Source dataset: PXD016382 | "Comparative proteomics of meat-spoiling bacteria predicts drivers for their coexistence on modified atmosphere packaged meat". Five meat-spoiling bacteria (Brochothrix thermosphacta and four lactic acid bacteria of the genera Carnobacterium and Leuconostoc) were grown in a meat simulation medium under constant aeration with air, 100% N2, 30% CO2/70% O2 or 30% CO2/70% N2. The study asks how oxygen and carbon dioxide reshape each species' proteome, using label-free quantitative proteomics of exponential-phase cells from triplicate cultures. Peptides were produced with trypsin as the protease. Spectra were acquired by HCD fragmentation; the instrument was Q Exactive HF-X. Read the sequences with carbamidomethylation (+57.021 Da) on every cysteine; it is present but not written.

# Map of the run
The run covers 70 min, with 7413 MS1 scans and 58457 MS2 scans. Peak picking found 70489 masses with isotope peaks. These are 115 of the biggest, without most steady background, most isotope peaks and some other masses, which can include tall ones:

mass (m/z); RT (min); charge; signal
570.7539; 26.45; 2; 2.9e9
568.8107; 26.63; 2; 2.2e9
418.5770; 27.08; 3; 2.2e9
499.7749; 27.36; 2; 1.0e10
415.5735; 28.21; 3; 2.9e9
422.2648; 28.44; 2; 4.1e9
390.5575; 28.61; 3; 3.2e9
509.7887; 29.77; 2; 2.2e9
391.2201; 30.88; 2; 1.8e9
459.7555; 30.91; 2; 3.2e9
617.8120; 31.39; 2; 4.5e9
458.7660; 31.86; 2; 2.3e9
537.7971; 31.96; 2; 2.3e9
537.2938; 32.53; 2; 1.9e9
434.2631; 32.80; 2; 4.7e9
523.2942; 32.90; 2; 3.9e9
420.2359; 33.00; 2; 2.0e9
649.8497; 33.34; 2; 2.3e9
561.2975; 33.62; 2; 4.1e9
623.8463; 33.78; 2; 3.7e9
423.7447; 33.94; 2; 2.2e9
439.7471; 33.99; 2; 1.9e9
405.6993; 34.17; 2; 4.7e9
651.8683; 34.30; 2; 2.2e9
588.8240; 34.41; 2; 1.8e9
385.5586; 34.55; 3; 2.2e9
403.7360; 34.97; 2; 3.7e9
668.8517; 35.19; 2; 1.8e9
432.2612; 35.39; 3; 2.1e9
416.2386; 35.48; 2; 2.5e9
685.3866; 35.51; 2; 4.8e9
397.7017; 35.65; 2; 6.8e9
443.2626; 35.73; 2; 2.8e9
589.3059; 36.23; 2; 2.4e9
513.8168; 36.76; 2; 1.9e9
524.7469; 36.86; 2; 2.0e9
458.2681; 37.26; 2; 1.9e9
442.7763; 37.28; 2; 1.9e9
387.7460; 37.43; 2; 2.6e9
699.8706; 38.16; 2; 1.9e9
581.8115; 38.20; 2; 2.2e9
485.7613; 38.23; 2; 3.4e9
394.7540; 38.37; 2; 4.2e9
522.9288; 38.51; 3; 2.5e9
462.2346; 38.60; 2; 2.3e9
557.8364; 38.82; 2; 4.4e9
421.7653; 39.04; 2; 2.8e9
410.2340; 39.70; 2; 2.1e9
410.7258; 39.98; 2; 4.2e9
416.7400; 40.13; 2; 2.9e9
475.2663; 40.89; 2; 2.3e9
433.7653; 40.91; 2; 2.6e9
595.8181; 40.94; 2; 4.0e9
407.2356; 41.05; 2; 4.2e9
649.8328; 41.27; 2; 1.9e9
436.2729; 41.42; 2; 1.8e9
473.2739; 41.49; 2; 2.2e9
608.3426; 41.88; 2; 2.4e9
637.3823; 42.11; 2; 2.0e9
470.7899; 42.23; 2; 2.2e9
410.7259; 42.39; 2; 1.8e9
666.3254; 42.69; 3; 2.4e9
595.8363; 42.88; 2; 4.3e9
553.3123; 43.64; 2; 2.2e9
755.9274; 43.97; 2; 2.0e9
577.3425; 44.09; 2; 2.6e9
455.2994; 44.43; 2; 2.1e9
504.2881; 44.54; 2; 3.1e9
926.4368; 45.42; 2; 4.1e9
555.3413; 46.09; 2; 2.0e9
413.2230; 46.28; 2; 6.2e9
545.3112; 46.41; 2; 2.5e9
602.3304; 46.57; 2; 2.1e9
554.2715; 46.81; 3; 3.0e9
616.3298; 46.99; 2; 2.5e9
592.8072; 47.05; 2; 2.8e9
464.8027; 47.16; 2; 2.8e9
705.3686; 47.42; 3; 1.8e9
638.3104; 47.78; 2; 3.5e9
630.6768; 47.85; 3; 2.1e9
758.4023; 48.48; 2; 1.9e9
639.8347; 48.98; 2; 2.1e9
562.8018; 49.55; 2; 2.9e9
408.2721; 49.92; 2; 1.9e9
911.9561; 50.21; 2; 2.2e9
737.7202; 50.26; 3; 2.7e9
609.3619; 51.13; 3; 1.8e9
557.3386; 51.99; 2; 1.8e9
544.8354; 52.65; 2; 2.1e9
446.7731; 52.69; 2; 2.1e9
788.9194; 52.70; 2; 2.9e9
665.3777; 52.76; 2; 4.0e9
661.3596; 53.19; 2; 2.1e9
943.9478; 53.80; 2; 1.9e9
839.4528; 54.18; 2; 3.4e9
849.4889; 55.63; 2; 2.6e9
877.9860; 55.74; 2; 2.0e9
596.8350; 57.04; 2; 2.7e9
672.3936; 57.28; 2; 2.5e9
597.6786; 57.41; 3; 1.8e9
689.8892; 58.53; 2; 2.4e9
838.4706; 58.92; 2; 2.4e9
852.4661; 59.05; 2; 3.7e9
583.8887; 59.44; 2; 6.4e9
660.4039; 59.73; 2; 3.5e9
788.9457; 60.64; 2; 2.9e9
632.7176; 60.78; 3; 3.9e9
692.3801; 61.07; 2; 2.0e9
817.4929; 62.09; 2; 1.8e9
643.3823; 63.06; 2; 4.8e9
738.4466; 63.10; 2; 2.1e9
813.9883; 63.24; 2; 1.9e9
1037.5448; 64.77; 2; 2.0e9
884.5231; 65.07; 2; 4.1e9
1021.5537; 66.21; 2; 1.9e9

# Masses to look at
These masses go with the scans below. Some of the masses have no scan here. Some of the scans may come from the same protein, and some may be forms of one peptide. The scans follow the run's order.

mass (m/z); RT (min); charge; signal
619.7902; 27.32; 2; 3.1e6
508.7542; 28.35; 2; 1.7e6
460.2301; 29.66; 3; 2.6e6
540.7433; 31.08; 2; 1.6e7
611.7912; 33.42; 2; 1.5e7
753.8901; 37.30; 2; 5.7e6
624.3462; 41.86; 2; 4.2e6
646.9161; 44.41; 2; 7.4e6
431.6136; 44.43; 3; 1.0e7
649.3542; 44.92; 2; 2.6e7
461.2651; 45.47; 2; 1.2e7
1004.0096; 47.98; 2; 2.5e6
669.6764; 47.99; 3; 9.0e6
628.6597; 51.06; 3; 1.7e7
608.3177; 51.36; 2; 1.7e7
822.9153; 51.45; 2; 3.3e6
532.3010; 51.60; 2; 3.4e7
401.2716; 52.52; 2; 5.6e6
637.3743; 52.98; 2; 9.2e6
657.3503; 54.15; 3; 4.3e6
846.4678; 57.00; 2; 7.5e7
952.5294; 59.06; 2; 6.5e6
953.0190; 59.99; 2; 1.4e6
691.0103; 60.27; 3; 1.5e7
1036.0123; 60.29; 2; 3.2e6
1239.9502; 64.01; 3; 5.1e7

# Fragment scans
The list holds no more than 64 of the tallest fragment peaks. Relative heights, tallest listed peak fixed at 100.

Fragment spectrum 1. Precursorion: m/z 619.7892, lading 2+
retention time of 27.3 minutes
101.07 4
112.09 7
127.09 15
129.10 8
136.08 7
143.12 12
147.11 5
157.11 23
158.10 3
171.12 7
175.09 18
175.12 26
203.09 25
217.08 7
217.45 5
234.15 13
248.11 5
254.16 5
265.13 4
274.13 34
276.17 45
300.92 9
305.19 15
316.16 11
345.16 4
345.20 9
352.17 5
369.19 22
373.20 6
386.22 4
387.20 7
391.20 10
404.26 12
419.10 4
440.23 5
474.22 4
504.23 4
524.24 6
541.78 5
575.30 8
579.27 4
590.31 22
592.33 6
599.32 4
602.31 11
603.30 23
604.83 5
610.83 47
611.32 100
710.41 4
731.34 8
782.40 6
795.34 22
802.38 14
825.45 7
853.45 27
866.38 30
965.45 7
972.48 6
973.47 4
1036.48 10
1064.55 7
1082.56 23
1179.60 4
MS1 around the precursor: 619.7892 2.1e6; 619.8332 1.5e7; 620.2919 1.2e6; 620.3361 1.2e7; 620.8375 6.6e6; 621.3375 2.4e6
Fragment annotation: 101.07 [Imm-Q], 112.09 [Imm-R-NH3], 157.11 [y1-H2O], 158.10 [y1-NH3], 175.09 [a2], 175.12 [y1], 203.09 [b2], 274.13 [b3], 345.20 [a4], 373.20 [b4], 387.20 [int(VASE)], 474.22 [y8-H2O²⁺], 579.27 [y4], 731.34 [y6-CH4SO], 795.34 [y6], 802.38 [y7-CH4SO], 866.38 [y7], 965.45 [y8], 972.48 [y9-CH4SO], 1036.48 [y9]
Sequence: AMAVASEQEM(ox)R
Assignment confidence: 99%

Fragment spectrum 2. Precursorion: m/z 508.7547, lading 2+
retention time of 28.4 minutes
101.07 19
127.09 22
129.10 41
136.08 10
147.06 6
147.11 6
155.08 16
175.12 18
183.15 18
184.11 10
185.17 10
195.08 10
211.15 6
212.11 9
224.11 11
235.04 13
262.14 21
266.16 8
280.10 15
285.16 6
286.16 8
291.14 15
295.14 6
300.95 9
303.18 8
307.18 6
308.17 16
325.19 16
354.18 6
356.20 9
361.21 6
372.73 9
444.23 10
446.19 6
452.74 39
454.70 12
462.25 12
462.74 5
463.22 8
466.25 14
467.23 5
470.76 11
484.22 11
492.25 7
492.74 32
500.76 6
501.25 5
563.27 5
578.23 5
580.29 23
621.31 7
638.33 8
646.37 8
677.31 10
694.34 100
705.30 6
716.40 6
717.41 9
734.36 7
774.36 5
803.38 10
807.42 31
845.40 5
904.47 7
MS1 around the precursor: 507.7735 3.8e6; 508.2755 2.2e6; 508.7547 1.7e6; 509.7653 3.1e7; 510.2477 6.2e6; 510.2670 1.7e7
Fragment annotation: no assignments
Sequence: no reliable match

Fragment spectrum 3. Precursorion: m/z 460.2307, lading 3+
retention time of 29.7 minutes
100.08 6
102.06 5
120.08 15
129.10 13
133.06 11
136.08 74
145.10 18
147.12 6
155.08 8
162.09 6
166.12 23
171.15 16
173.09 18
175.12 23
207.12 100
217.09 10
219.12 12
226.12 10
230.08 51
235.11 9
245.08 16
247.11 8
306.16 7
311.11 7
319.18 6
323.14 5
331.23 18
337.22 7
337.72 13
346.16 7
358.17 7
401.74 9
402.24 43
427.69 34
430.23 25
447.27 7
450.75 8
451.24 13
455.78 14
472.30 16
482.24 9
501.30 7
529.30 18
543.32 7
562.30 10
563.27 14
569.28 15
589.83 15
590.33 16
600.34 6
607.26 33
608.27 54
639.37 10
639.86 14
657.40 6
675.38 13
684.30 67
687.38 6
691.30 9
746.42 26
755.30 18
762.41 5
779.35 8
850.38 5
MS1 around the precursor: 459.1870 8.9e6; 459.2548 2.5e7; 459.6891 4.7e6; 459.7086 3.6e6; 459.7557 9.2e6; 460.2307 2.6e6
Fragment annotation: 102.06 [Imm-E], 175.12 [y1], 306.16 [y2], 430.23 [b4], 501.30 [a5], 529.30 [b5], 563.27 [y4], 600.34 [b6], 779.35 [y6], 850.38 [y7]
Sequence: RAMAVASEQEMR
Assignment confidence: 90%

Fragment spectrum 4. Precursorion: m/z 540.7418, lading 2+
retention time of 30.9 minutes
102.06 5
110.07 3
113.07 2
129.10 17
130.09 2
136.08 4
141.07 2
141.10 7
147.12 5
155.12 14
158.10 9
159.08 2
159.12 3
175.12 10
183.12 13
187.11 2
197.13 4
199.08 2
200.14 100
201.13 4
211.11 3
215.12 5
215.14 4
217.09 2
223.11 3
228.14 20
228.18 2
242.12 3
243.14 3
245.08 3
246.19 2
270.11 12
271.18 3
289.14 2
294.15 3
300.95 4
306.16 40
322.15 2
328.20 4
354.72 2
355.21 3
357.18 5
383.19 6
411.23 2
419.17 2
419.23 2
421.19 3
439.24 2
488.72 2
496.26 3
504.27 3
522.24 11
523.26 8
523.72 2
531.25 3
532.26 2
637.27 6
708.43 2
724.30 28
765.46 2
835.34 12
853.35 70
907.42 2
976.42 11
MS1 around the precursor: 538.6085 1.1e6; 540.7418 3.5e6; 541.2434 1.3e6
Fragment annotation: 102.06 [Imm-E], 158.10 [y1-NH3], 175.12 [y1], 199.08 [int(ES-H2O)], 200.14 [a2], 211.11 [b2-NH3], 215.14 [int(IE-CO)], 217.09 [int(ES)], 228.14 [b2], 243.14 [int(IE)], 289.14 [y2-NH3], 306.16 [y2], 357.18 [b3], 421.19 [y3], 522.24 [y4], 637.27 [y5], 724.30 [y6], 835.34 [y7-H2O], 853.35 [y7]
Sequence: NIESDTDMR
Assignment confidence: 99%

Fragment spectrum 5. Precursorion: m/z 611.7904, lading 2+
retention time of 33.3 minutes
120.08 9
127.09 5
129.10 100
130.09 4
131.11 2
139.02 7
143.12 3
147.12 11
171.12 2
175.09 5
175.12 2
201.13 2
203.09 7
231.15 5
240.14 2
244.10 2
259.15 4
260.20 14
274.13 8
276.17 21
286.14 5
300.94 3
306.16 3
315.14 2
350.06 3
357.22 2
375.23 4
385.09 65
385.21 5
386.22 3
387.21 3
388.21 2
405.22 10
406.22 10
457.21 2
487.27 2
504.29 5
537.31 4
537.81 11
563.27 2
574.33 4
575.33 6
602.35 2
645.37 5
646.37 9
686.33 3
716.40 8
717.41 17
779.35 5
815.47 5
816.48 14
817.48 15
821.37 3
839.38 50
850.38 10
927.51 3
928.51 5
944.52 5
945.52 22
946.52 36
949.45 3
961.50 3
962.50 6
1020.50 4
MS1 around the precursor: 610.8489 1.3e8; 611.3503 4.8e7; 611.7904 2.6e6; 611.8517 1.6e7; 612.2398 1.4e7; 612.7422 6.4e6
Compared with scan 1, the neutral mass is about 16.00 Da lighter. The peaks in common include that scan's b2, b3 and y1. Moved by the same mass: that scan's y4 to 563.27, y6 to 779.35, y7 to 850.38, y8 to 949.45, y9 to 1020.50.
Fragment annotation: 175.09 [a2], 175.12 [y1], 203.09 [b2], 274.13 [b3], 306.16 [y2], 563.27 [y4], 779.35 [y6], 850.38 [y7], 949.45 [y8], 1020.50 [y9]
Sequence: AMAVASEQEMR
Assignment confidence: 90%
Likely interfering peptide: FKEVAAAQDIK (2+, m/z 610.35): 147.12 [y1], 260.20 [y2], 276.17 [b2], 375.23 [y3], 405.22 [b3], 504.29 [b4], 574.33 [y5], 575.33 [b5], 645.37 [y6], 646.37 [b6], 716.40 [y7], 717.41 [b7], 815.47 [y8], 944.52 [y9]

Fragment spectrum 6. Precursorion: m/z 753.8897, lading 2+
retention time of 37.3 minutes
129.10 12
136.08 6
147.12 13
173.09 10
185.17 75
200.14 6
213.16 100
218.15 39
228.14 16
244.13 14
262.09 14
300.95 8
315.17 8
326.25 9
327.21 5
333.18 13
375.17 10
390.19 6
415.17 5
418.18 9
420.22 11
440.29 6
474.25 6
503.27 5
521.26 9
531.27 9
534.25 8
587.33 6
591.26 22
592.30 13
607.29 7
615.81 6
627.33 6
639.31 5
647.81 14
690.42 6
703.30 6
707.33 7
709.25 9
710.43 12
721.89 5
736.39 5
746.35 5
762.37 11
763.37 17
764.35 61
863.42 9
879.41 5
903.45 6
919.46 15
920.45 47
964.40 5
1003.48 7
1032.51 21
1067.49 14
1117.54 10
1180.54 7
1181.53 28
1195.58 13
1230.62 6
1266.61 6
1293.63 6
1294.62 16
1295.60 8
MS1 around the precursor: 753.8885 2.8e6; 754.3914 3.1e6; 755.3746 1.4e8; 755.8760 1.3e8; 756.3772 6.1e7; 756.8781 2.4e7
Fragment annotation: no assignments
Sequence: unknown

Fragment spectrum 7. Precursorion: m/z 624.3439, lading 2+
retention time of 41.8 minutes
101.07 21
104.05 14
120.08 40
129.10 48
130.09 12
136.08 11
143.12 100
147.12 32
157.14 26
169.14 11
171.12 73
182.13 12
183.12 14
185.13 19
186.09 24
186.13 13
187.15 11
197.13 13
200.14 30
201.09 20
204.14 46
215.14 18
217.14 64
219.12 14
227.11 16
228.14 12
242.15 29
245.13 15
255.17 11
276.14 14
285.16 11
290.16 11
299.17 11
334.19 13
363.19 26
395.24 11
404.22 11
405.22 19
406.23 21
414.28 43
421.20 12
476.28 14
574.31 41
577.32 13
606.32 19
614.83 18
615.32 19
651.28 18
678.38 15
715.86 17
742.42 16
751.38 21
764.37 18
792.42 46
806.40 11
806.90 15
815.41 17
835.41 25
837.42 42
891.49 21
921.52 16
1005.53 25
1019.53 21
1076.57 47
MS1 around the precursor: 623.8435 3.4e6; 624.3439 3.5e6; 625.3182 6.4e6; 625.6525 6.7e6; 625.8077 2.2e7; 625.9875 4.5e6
Fragment annotation: no assignments
Sequence: unassigned

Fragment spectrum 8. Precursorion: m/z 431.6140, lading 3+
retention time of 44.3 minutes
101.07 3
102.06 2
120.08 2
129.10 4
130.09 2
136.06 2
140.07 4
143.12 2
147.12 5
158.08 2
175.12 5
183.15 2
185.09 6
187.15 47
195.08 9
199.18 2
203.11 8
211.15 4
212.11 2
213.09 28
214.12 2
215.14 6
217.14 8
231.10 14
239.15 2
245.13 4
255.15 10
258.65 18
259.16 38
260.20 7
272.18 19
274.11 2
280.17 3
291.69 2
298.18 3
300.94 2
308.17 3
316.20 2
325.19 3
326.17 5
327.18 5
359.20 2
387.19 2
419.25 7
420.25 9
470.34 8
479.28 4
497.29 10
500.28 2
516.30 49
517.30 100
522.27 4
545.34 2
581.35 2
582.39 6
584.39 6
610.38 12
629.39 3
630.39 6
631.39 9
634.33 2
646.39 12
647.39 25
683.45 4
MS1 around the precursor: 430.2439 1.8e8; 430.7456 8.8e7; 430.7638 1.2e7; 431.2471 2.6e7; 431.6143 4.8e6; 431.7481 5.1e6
Fragment annotation: 120.08 [b2-NH3²⁺], 129.10 [y1-H2O], 130.09 [y1-NH3], 147.12 [y1], 187.15 [y3²⁺], 239.15 [b2-NH3], 260.20 [y2], 325.19 [int(NPL)], 470.34 [y4], 479.28 [b5-H2O], 497.29 [b5], 584.39 [y5], 610.38 [b6], 683.45 [y6]
Sequence: VRPGSIVNPLIK
Assignment confidence: 99%

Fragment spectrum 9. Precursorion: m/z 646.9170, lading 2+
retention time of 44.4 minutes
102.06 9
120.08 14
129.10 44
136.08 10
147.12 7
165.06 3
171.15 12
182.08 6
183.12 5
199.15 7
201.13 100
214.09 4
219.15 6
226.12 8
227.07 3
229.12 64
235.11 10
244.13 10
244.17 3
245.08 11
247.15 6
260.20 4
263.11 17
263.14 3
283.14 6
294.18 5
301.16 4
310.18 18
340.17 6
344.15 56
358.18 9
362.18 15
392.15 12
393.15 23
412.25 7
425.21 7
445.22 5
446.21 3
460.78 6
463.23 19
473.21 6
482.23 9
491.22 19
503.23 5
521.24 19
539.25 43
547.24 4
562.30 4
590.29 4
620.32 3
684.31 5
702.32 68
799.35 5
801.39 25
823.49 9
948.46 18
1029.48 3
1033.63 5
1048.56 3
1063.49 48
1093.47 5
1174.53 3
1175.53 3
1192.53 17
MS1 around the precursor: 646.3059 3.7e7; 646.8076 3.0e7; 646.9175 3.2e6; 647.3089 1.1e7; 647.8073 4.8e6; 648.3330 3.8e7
Fragment annotation: 129.10 [y1-H2O], 147.12 [y1], 260.20 [y2], 412.25 [b8²⁺], 460.78 [b9²⁺], 823.49 [b8], 1033.63 [b10]
Sequence: VRPGSIVNPLIK
Assignment confidence: 90%
Likely interfering peptide: VEDFVYGGDKY (2+, m/z 646.31): 182.08 [y1], 229.12 [b2], 310.18 [y2], 344.15 [b3], 425.21 [y3], 482.23 [y4], 491.22 [b4], 539.25 [y5], 590.29 [b5], 702.32 [y6], 801.39 [y7], 948.46 [y8], 1063.49 [y9], 1192.53 [y10]

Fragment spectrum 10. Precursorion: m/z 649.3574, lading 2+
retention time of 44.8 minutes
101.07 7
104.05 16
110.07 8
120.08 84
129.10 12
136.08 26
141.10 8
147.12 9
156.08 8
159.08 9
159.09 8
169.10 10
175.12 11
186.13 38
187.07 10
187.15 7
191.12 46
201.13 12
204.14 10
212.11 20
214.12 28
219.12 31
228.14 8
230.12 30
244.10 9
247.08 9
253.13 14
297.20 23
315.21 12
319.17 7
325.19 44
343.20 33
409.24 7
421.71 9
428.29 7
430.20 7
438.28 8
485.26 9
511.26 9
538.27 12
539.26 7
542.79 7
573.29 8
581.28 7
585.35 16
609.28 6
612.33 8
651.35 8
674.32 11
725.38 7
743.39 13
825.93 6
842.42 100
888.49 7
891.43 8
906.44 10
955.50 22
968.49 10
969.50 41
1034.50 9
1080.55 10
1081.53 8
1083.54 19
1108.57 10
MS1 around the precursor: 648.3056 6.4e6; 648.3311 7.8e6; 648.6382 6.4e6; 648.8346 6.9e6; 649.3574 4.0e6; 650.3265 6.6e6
Fragment annotation: 101.07 [a2], 129.10 [y1-H2O], 136.08 [Imm-Y], 147.12 [y1], 212.11 [b3-H2O], 230.12 [b3], 315.21 [a4], 325.19 [b4-H2O], 343.20 [b4], 421.71 [y8²⁺], 438.28 [b5-H2O], 511.26 [y5], 609.28 [int(PAYGGY)], 612.33 [y12-NH3²⁺], 674.32 [y6], 842.42 [y8], 955.50 [y9]
Sequence: GATIIPAYGGYSK
Assignment confidence: 90%

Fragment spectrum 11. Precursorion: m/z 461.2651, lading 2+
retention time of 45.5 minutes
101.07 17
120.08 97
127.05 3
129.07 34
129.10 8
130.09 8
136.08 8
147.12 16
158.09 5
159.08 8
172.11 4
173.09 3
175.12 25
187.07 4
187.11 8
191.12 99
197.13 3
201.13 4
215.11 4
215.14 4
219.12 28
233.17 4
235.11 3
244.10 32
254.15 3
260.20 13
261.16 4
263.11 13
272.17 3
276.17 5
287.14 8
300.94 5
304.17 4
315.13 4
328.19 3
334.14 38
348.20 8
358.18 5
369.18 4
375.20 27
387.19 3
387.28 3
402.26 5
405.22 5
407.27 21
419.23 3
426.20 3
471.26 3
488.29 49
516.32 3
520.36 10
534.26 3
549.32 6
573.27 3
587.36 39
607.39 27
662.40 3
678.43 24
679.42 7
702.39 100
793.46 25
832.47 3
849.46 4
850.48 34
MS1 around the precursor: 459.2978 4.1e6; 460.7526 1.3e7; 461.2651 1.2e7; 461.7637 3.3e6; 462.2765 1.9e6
Fragment annotation: 101.07 [a2], 120.08 [Imm-F], 129.07 [b2], 129.10 [y1-H2O], 130.09 [y1-NH3], 147.12 [y1], 244.10 [b3], 254.15 [int(ASI-H2O)], 260.20 [y2], 272.17 [int(ASI)], 287.14 [a4], 315.13 [b4], 348.20 [int(SIF)], 387.19 [int(DASI)], 407.27 [y3], 419.23 [int(ASIF)], 520.36 [y4], 607.39 [y5], 678.43 [y6], 793.46 [y7], 832.47 [y8-H2O], 850.48 [y8]
Sequence: AGDASIFLK
Assignment confidence: 99%
Likely interfering peptide: AFDVLAER (2+, m/z 460.75): 175.12 [y1], 219.12 [b2], 304.17 [y2], 334.14 [b3], 375.20 [y3], 488.29 [y4], 587.36 [y5], 702.39 [y6], 849.46 [y7]

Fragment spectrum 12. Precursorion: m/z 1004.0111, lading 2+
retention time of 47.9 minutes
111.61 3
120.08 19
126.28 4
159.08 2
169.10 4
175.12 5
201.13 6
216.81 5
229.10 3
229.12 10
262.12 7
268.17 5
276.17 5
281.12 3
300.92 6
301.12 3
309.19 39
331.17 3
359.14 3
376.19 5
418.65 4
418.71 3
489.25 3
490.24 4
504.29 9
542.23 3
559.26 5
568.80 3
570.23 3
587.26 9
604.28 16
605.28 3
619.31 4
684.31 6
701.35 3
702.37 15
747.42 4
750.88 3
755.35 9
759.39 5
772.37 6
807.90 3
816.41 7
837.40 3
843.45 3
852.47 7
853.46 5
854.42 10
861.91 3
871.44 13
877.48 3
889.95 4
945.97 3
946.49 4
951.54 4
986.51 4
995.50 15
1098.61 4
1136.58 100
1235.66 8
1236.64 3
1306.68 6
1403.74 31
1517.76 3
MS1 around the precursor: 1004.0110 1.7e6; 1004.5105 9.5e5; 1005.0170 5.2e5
Fragment annotation: 120.08 [Imm-F], 169.10 [int(PA)], 175.12 [y1], 201.13 [a2], 229.10 [int(NN)], 229.12 [b2], 262.12 [int(FN)], 268.17 [int(PAV)], 276.17 [y2], 376.19 [b3], 489.25 [int(LFNN)], 490.24 [b4], 504.29 [y4], 568.80 [y9²⁺], 587.26 [b5-NH3], 604.28 [b5], 619.31 [y5], 684.31 [b6-NH3], 702.37 [y12²⁺], 747.42 [y6], 750.88 [y13-NH3²⁺], 755.35 [b7-NH3], 759.39 [y13²⁺], 772.37 [b7], 807.90 [y14-NH3²⁺], 816.41 [y14²⁺], 843.45 [a8], 854.42 [b8-NH3], 871.44 [b8], 889.95 [y15²⁺], 946.49 [y16²⁺], 995.50 [precursor-NH3²⁺], 1136.58 [y9], 1306.68 [y11], 1403.74 [y12]
Sequence: DLFNNPAVPYEKDEVTR
Assignment confidence: 99%

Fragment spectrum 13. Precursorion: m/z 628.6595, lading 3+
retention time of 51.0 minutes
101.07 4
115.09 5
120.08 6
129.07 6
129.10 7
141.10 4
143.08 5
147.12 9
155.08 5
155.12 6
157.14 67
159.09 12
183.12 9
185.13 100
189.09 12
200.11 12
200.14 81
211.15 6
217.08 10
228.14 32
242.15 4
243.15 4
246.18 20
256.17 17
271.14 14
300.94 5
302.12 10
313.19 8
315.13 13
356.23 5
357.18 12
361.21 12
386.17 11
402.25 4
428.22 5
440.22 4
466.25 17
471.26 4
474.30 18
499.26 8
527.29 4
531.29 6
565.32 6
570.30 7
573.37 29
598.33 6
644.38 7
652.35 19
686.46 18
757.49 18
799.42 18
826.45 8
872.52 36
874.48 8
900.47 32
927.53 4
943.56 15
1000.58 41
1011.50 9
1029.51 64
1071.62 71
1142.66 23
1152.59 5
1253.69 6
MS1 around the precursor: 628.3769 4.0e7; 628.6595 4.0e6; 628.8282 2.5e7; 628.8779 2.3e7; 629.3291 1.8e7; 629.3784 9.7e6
Fragment annotation: 101.07 [Imm-Q], 129.10 [y1-H2O], 147.12 [y1], 159.09 [Imm-W], 189.09 [a2], 217.08 [b2], 246.18 [y2], 927.53 [y8], 1253.69 [y11]
Sequence: SEWDIPTQTCVLAHVK
Assignment confidence: 90%
Likely interfering peptide: IAAGADAIVLDVK (2+, m/z 628.37): 185.13 [b2], 256.17 [b3], 313.19 [b4], 361.21 [y3], 474.30 [y4], 499.26 [b6], 570.30 [b7], 573.37 [y5], 686.46 [y6], 757.49 [y7], 872.52 [y8], 943.56 [y9], 1000.58 [y10], 1071.62 [y11], 1142.66 [y12]

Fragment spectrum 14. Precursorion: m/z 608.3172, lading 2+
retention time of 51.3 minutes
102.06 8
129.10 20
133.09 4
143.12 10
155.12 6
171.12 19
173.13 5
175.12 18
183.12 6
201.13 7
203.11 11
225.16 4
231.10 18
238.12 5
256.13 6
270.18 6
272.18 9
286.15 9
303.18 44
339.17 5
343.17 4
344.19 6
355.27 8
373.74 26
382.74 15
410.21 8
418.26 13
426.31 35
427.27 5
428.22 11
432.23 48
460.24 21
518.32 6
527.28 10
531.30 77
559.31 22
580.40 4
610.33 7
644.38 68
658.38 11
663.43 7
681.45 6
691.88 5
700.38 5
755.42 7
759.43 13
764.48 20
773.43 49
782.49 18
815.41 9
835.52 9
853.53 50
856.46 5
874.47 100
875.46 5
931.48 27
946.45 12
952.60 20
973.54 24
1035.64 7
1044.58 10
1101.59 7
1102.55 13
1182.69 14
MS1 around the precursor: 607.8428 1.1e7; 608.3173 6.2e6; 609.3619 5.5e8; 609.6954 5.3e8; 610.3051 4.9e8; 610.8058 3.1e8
Fragment annotation: 129.10 [y1-H2O], 143.12 [a2], 171.12 [b2], 270.18 [b3], 700.38 [y5], 815.41 [y6], 946.45 [y7]
Sequence: IGVMDYYNLK
Assignment confidence: 90%
Likely interfering peptide: LGLGDTVVGMPR (2+, m/z 607.84): 175.12 [y1], 272.18 [y2], 460.24 [y4], 559.31 [y5], 658.38 [y6], 759.43 [y7], 931.48 [y9], 1101.59 [y11]

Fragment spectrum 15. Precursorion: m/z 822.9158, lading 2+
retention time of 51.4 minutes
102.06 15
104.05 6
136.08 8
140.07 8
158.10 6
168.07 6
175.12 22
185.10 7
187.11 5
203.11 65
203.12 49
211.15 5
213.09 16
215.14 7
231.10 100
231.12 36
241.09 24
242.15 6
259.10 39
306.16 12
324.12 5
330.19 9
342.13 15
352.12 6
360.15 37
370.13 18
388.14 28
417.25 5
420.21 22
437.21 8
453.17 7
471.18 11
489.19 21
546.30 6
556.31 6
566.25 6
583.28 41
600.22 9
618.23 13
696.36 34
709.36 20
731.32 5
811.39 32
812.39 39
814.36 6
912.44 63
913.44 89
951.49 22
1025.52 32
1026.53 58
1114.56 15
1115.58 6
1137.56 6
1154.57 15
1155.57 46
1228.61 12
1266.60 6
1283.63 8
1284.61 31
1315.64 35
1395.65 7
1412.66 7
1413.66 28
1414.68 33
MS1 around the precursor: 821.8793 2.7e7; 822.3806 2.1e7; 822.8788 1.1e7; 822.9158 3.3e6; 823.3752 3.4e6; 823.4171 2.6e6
Fragment annotation: 102.06 [Imm-E], 104.05 [Imm-M], 136.08 [Imm-Y], 175.12 [y1], 203.12 [a2], 231.12 [b2], 330.19 [b3], 417.25 [y3], 546.30 [y4], 709.36 [y5], 951.49 [y7], 1114.56 [y8], 1228.61 [y9], 1315.64 [y10]
Sequence: MVVSNYEIYEIER
Assignment confidence: 99%

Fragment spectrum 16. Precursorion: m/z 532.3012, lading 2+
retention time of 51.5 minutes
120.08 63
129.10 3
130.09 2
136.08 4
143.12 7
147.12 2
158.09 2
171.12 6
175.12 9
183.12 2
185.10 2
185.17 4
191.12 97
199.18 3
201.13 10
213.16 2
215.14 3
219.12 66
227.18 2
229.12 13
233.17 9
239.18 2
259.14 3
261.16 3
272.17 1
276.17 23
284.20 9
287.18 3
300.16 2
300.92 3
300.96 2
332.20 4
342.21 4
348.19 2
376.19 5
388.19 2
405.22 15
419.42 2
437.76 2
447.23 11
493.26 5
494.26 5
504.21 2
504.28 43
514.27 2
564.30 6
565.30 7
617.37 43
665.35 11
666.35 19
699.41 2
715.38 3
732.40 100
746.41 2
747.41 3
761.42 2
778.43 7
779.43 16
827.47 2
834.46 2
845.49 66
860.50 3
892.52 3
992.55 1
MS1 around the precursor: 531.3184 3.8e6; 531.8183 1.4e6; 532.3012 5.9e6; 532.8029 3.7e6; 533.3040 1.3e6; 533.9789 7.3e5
Fragment annotation: 120.08 [Imm-F], 158.09 [y1-NH3], 175.12 [y1], 185.17 [int(IV-CO)], 191.12 [a2], 201.13 [int(ID-CO)], 213.16 [int(IV)], 219.12 [b2], 229.12 [int(ID)], 233.17 [int(FI-CO)], 259.14 [y2-NH3], 261.16 [int(FI)], 276.17 [y2], 332.20 [b3], 342.21 [int(IDI)], 376.19 [int(FID)], 388.19 [y3-NH3], 405.22 [y3], 447.23 [b4], 504.28 [y4], 617.37 [y5], 715.38 [y6-NH3], 732.40 [y6], 827.47 [y7-H2O], 845.49 [y7], 992.55 [y8]
Sequence: AFIDIVETR
Assignment confidence: 99%
Likely interfering peptide: GLILTAGFNR (2+, m/z 531.32): 171.12 [b2], 284.20 [b3], 493.26 [y4], 564.30 [y5], 665.35 [y6], 778.43 [y7]

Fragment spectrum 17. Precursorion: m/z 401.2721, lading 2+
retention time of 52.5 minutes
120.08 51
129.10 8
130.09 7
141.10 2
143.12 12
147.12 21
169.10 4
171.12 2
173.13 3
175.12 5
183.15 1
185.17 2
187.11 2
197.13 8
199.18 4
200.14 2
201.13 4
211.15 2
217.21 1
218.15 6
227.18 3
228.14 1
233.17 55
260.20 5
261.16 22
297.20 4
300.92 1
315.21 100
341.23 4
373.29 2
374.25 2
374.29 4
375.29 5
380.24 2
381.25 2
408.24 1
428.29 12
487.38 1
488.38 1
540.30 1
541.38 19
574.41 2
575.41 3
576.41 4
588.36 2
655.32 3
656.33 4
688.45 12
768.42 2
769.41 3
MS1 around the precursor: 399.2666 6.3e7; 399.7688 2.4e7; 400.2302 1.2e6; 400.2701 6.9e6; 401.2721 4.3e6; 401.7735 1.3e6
Fragment annotation: 120.08 [Imm-F], 129.10 [y1-H2O], 130.09 [y1-NH3], 141.10 [int(PA-CO)], 147.12 [y1], 169.10 [int(PA)], 183.15 [int(IP-CO)], 199.18 [int(LI-CO)], 200.14 [y2-H2O], 201.13 [y2-NH3], 211.15 [int(IP)], 218.15 [y2], 227.18 [int(LI)], 233.17 [a2], 261.16 [b2], 297.20 [y3-H2O], 315.21 [y3], 374.25 [b3], 428.29 [y4], 541.38 [y5], 688.45 [y6]
Sequence: LFLIPAK
Assignment confidence: 98%

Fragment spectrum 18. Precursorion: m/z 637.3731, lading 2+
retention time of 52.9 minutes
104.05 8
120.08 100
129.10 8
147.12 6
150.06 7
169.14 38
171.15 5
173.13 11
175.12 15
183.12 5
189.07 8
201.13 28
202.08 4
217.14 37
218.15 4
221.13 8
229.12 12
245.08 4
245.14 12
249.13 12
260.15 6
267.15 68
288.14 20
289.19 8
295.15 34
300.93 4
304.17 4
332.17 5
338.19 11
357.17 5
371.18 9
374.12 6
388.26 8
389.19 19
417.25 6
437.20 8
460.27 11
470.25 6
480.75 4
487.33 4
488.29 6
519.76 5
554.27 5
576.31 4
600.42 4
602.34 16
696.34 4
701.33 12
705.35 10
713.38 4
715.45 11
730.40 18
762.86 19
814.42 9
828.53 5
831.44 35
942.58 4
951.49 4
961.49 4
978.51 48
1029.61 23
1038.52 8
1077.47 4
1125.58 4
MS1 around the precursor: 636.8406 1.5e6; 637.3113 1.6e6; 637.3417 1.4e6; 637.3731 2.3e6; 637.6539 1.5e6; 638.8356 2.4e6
Fragment annotation: 104.05 [Imm-M], 129.10 [y1-H2O], 147.12 [y1], 201.13 [y2-NH3], 217.14 [a2], 218.15 [y2], 245.14 [b2], 289.19 [y3], 332.17 [b3], 388.26 [y4], 487.33 [y5], 600.42 [y6], 715.45 [y7], 828.53 [y8], 942.58 [y9], 1029.61 [y10]
Sequence: LMSNLDLVVAAK
Assignment confidence: 99%
Likely interfering peptide: FFFTQNALER (2+, m/z 636.83): 175.12 [y1], 295.15 [b2], 304.17 [y2], 417.25 [y3], 602.34 [y5], 730.40 [y6], 831.44 [y7], 978.51 [y8], 1125.58 [y9]

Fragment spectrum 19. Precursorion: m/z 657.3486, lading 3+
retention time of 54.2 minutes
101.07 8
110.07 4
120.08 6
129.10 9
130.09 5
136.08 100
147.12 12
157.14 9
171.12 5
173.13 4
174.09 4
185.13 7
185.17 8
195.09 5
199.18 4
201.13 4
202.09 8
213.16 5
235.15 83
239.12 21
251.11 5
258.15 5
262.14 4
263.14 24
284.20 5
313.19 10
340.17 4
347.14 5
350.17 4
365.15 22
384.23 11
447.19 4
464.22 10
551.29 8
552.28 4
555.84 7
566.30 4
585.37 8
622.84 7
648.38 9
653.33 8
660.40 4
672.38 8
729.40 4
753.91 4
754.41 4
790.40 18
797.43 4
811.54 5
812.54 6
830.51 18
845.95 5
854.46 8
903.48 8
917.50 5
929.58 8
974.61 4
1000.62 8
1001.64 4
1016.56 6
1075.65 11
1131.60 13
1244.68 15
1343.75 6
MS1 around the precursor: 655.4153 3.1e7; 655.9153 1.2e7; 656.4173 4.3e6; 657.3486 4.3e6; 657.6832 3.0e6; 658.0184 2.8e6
Fragment annotation: 101.07 [Imm-Q], 110.07 [Imm-H], 129.10 [y1-H2O], 130.09 [y1-NH3], 136.08 [Imm-Y], 147.12 [y1], 174.09 [int(NS-CO)], 185.17 [int(VI-CO)], 202.09 [int(NS)], 213.16 [int(VI)], 235.15 [a2], 251.11 [int(SY)], 258.15 [y2-NH3], 263.14 [b2], 347.14 [int(NSY-H2O)], 350.17 [int(SYV)], 365.15 [int(NSY)], 447.19 [b4-NH3], 464.22 [b4], 552.28 [y4], 566.30 [y9²⁺], 622.84 [y10²⁺], 653.33 [y5], 672.38 [y11²⁺], 753.91 [y12²⁺], 754.41 [y12²⁺+i], 790.40 [y6], 797.43 [y13²⁺], 854.46 [y14²⁺], 903.48 [y7], 1016.56 [y8], 1131.60 [y9], 1244.68 [y10], 1343.75 [y11]
Sequence: YVNSYVIDLIHTNYQK
Assignment confidence: 99%
Likely interfering peptide: THTYLLPLLDK (2+, m/z 657.39): 239.12 [b2], 262.14 [y2], 340.17 [b3], 585.37 [y5], 729.40 [b6], 811.54 [y7], 974.61 [y8], 1075.65 [y9]

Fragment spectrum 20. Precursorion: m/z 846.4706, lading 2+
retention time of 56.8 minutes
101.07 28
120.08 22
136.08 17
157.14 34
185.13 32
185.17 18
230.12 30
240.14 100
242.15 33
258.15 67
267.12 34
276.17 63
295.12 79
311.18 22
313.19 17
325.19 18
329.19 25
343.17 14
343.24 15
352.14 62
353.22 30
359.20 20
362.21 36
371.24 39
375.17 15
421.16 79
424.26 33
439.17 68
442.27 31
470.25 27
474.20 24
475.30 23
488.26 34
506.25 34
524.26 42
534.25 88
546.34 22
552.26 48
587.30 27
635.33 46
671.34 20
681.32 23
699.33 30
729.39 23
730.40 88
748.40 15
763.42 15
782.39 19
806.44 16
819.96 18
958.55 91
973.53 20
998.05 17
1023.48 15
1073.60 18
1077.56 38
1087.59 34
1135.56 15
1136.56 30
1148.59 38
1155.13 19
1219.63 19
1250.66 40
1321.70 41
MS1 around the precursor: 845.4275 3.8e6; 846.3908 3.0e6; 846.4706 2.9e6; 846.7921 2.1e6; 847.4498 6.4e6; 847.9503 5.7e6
Fragment annotation: no assignments
Sequence: no confident match

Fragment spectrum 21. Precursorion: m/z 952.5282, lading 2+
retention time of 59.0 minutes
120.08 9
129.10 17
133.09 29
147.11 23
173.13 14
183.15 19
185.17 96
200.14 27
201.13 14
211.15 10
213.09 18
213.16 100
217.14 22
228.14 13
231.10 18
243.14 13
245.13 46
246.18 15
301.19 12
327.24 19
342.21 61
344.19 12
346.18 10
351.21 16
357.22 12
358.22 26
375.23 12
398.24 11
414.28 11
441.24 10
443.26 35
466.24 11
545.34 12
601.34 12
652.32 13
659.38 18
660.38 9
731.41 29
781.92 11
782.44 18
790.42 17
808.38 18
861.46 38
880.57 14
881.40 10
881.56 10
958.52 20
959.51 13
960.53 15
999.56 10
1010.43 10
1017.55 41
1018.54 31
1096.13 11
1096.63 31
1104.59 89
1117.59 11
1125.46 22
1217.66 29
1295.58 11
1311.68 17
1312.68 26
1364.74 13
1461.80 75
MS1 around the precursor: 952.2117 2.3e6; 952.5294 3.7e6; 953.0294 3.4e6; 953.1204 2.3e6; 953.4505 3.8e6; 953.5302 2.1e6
Fragment annotation: 120.08 [Imm-F], 129.10 [y1-H2O], 147.11 [y1], 173.13 [int(IS-CO)], 185.17 [a2], 201.13 [int(IS)], 213.09 [int(ET-H2O)], 213.16 [b2], 217.14 [int(PF-CO)], 231.10 [int(ET)], 243.14 [int(IE)], 245.13 [int(PF)], 246.18 [y2], 342.21 [b3], 344.19 [int(IET)], 346.18 [int(TPF)], 357.22 [y3-H2O], 358.22 [int(PFI)], 375.23 [y3], 441.24 [int(IETP)], 443.26 [b4], 545.34 [y5], 601.34 [int(PFISGV)], 659.38 [y6], 731.41 [y14²⁺], 781.92 [y15²⁺], 790.42 [y7], 861.46 [y8], 960.53 [y9], 1017.55 [y10], 1096.63 [b11-H2O], 1104.59 [y11], 1217.66 [y12], 1364.74 [y13], 1461.80 [y14]
Sequence: VIETPFISGVAMNGIEVK
Assignment confidence: 99%
Likely interfering peptide: NLCEKYPIVSIEDGLDENDWDGFK (3+, m/z 952.79): 228.14 [b2], 351.21 [y3], 466.24 [y4], 652.32 [y5], 808.38 [b6], 1010.43 [y8], 1117.59 [b9], 1125.46 [y9], 1295.58 [y11]

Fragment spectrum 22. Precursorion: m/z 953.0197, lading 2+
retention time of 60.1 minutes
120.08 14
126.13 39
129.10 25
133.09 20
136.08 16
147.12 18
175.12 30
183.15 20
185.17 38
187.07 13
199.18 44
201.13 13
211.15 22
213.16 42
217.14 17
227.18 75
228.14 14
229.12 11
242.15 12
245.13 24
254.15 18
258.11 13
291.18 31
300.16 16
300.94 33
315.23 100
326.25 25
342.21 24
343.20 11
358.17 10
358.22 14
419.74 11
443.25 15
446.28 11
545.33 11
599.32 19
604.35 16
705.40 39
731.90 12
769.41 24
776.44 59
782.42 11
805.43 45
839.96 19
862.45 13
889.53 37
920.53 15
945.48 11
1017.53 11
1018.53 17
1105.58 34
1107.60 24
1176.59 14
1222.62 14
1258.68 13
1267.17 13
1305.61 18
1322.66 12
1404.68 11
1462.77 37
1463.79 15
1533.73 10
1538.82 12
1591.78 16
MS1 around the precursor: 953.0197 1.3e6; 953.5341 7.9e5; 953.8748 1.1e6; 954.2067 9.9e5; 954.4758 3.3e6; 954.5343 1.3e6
Compared with scan 21, the neutral mass is about 0.98 Da heavier. The peaks in common include scan 21's b2, b3, b4, y1 and y5. Moved by the same mass, divided by the ion's charge: scan 21's y8 to 862.45, y10 to 1018.53, y11 to 1105.58, y14 to 1462.77, y14²⁺ to 731.90.
Fragment annotation: 120.08 [Imm-F], 129.10 [y1-H2O], 147.12 [y1], 185.17 [a2], 213.16 [b2], 342.21 [b3], 443.25 [b4], 545.33 [y5], 731.90 [y14²⁺], 782.42 [y15²⁺], 862.45 [y8], 1018.53 [y10], 1105.58 [y11], 1462.77 [y14]
Sequence: VIETPFISGVAMN(deam)GIEVK
Assignment confidence: 85%
Competing matches: other (prob. 15%)

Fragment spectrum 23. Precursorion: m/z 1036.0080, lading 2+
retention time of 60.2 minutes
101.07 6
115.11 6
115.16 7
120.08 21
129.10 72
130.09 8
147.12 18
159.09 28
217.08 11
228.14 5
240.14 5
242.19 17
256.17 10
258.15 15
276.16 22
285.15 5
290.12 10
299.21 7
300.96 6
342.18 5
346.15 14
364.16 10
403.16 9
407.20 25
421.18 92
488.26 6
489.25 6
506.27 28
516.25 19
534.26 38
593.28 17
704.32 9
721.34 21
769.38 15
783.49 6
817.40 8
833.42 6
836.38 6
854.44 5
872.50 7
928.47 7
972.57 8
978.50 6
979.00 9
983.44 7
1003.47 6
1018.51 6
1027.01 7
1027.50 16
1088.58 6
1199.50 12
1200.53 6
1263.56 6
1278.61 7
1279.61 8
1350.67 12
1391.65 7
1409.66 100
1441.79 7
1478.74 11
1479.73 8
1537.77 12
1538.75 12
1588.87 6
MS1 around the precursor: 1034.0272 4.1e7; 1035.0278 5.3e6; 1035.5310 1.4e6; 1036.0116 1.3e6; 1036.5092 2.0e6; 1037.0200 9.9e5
Fragment annotation: 101.07 [Imm-Q], 120.08 [Imm-F], 129.10 [y1-H2O], 130.09 [y1-NH3], 147.12 [y1], 159.09 [Imm-W], 217.08 [b2], 242.19 [int(LK)], 258.15 [y2-H2O], 276.16 [y2], 299.21 [int(GLK)], 346.15 [b3-H2O], 364.16 [b3], 403.16 [b4-H2O], 407.20 [y3], 421.18 [b4], 506.27 [a5], 516.25 [b5-H2O], 534.26 [b5], 593.28 [y4], 704.32 [y5-NH3], 721.34 [y5], 769.38 [y12²⁺], 836.38 [y6], 854.44 [y14²⁺], 872.50 [b8], 978.50 [y16²⁺], 979.00 [y16²⁺+i], 983.44 [y7], 1027.01 [precursor-H2O²⁺], 1027.50 [precursor-NH3²⁺], 1088.58 [b10], 1350.67 [b12], 1391.65 [y11-H2O], 1409.66 [y11], 1478.74 [b13], 1537.77 [y12]
Sequence: DTFGLKPISEFDQWMEK
Assignment confidence: 99%

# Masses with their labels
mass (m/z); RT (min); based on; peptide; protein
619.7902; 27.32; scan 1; AMAVASEQEM(ox)R; yqfA
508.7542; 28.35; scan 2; unlabelled; -
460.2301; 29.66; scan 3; RAMAVASEQEMR; yqfA
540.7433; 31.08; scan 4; NIESDTDMR; yqfA
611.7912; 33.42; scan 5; AMAVASEQEMR; yqfA
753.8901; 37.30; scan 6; unlabelled; -
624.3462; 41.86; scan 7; unlabelled; -
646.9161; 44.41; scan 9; VRPGSIVNPLIK; yqfA
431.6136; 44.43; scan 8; VRPGSIVNPLIK; yqfA
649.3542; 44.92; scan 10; GATIIPAYGGYSK; DUF2179 domain-containing protein (A0A2X0QMN4)
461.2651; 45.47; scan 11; AGDASIFLK; eutB
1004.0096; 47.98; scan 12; DLFNNPAVPYEKDEVTR; eutB
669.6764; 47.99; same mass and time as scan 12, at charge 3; DLFNNPAVPYEKDEVTR; eutB
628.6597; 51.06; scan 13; SEWDIPTQTCVLAHVK; eutB
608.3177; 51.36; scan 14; IGVMDYYNLK; yqfA
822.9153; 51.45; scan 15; MVVSNYEIYEIER; DUF2179 domain-containing protein (A0A2X0QMN4)
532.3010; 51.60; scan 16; AFIDIVETR; DUF2179 domain-containing protein (A0A2X0QMN4)
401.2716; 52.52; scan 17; LFLIPAK; DUF2179 domain-containing protein (A0A2X0QMN4)
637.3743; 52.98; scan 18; LMSNLDLVVAAK; eutB
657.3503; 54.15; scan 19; YVNSYVIDLIHTNYQK; DUF2179 domain-containing protein (A0A2X0QMN4)
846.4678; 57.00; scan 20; unlabelled; -
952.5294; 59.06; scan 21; VIETPFISGVAMNGIEVK; yqfA
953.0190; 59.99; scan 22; VIETPFISGVAMN(deam)GIEVK; yqfA
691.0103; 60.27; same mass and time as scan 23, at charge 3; DTFGLKPISEFDQWMEK; eutB
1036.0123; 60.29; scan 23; DTFGLKPISEFDQWMEK; eutB
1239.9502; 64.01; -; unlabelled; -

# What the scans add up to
- Scans 1, 3, 4, 5, 8, 9, 14, 21 and 22: 6 peptides of Flotillin-like protein FloA (yqfA, A0A1D2LVS8). These scans cover residues 57-68, 135-152, 258-269 and 299-317 of its 335 residues.
- Scans 10, 15, 16, 17 and 19: 5 peptides of DUF2179 domain-containing protein (BTBSAS_60099, A0A2X0QMN4). These scans cover residues 32-38, 190-205, 229-241, 249-261 and 270-278 of its 349 residues.
- Scans 11, 12, 13, 18 and 23: 5 peptides of Ethanolamine ammonia-lyase large subunit (eutB, A0A1D2LK93). These scans cover residues 58-74, 128-139, 214-229, 417-433 and 446-454 of its 454 residues.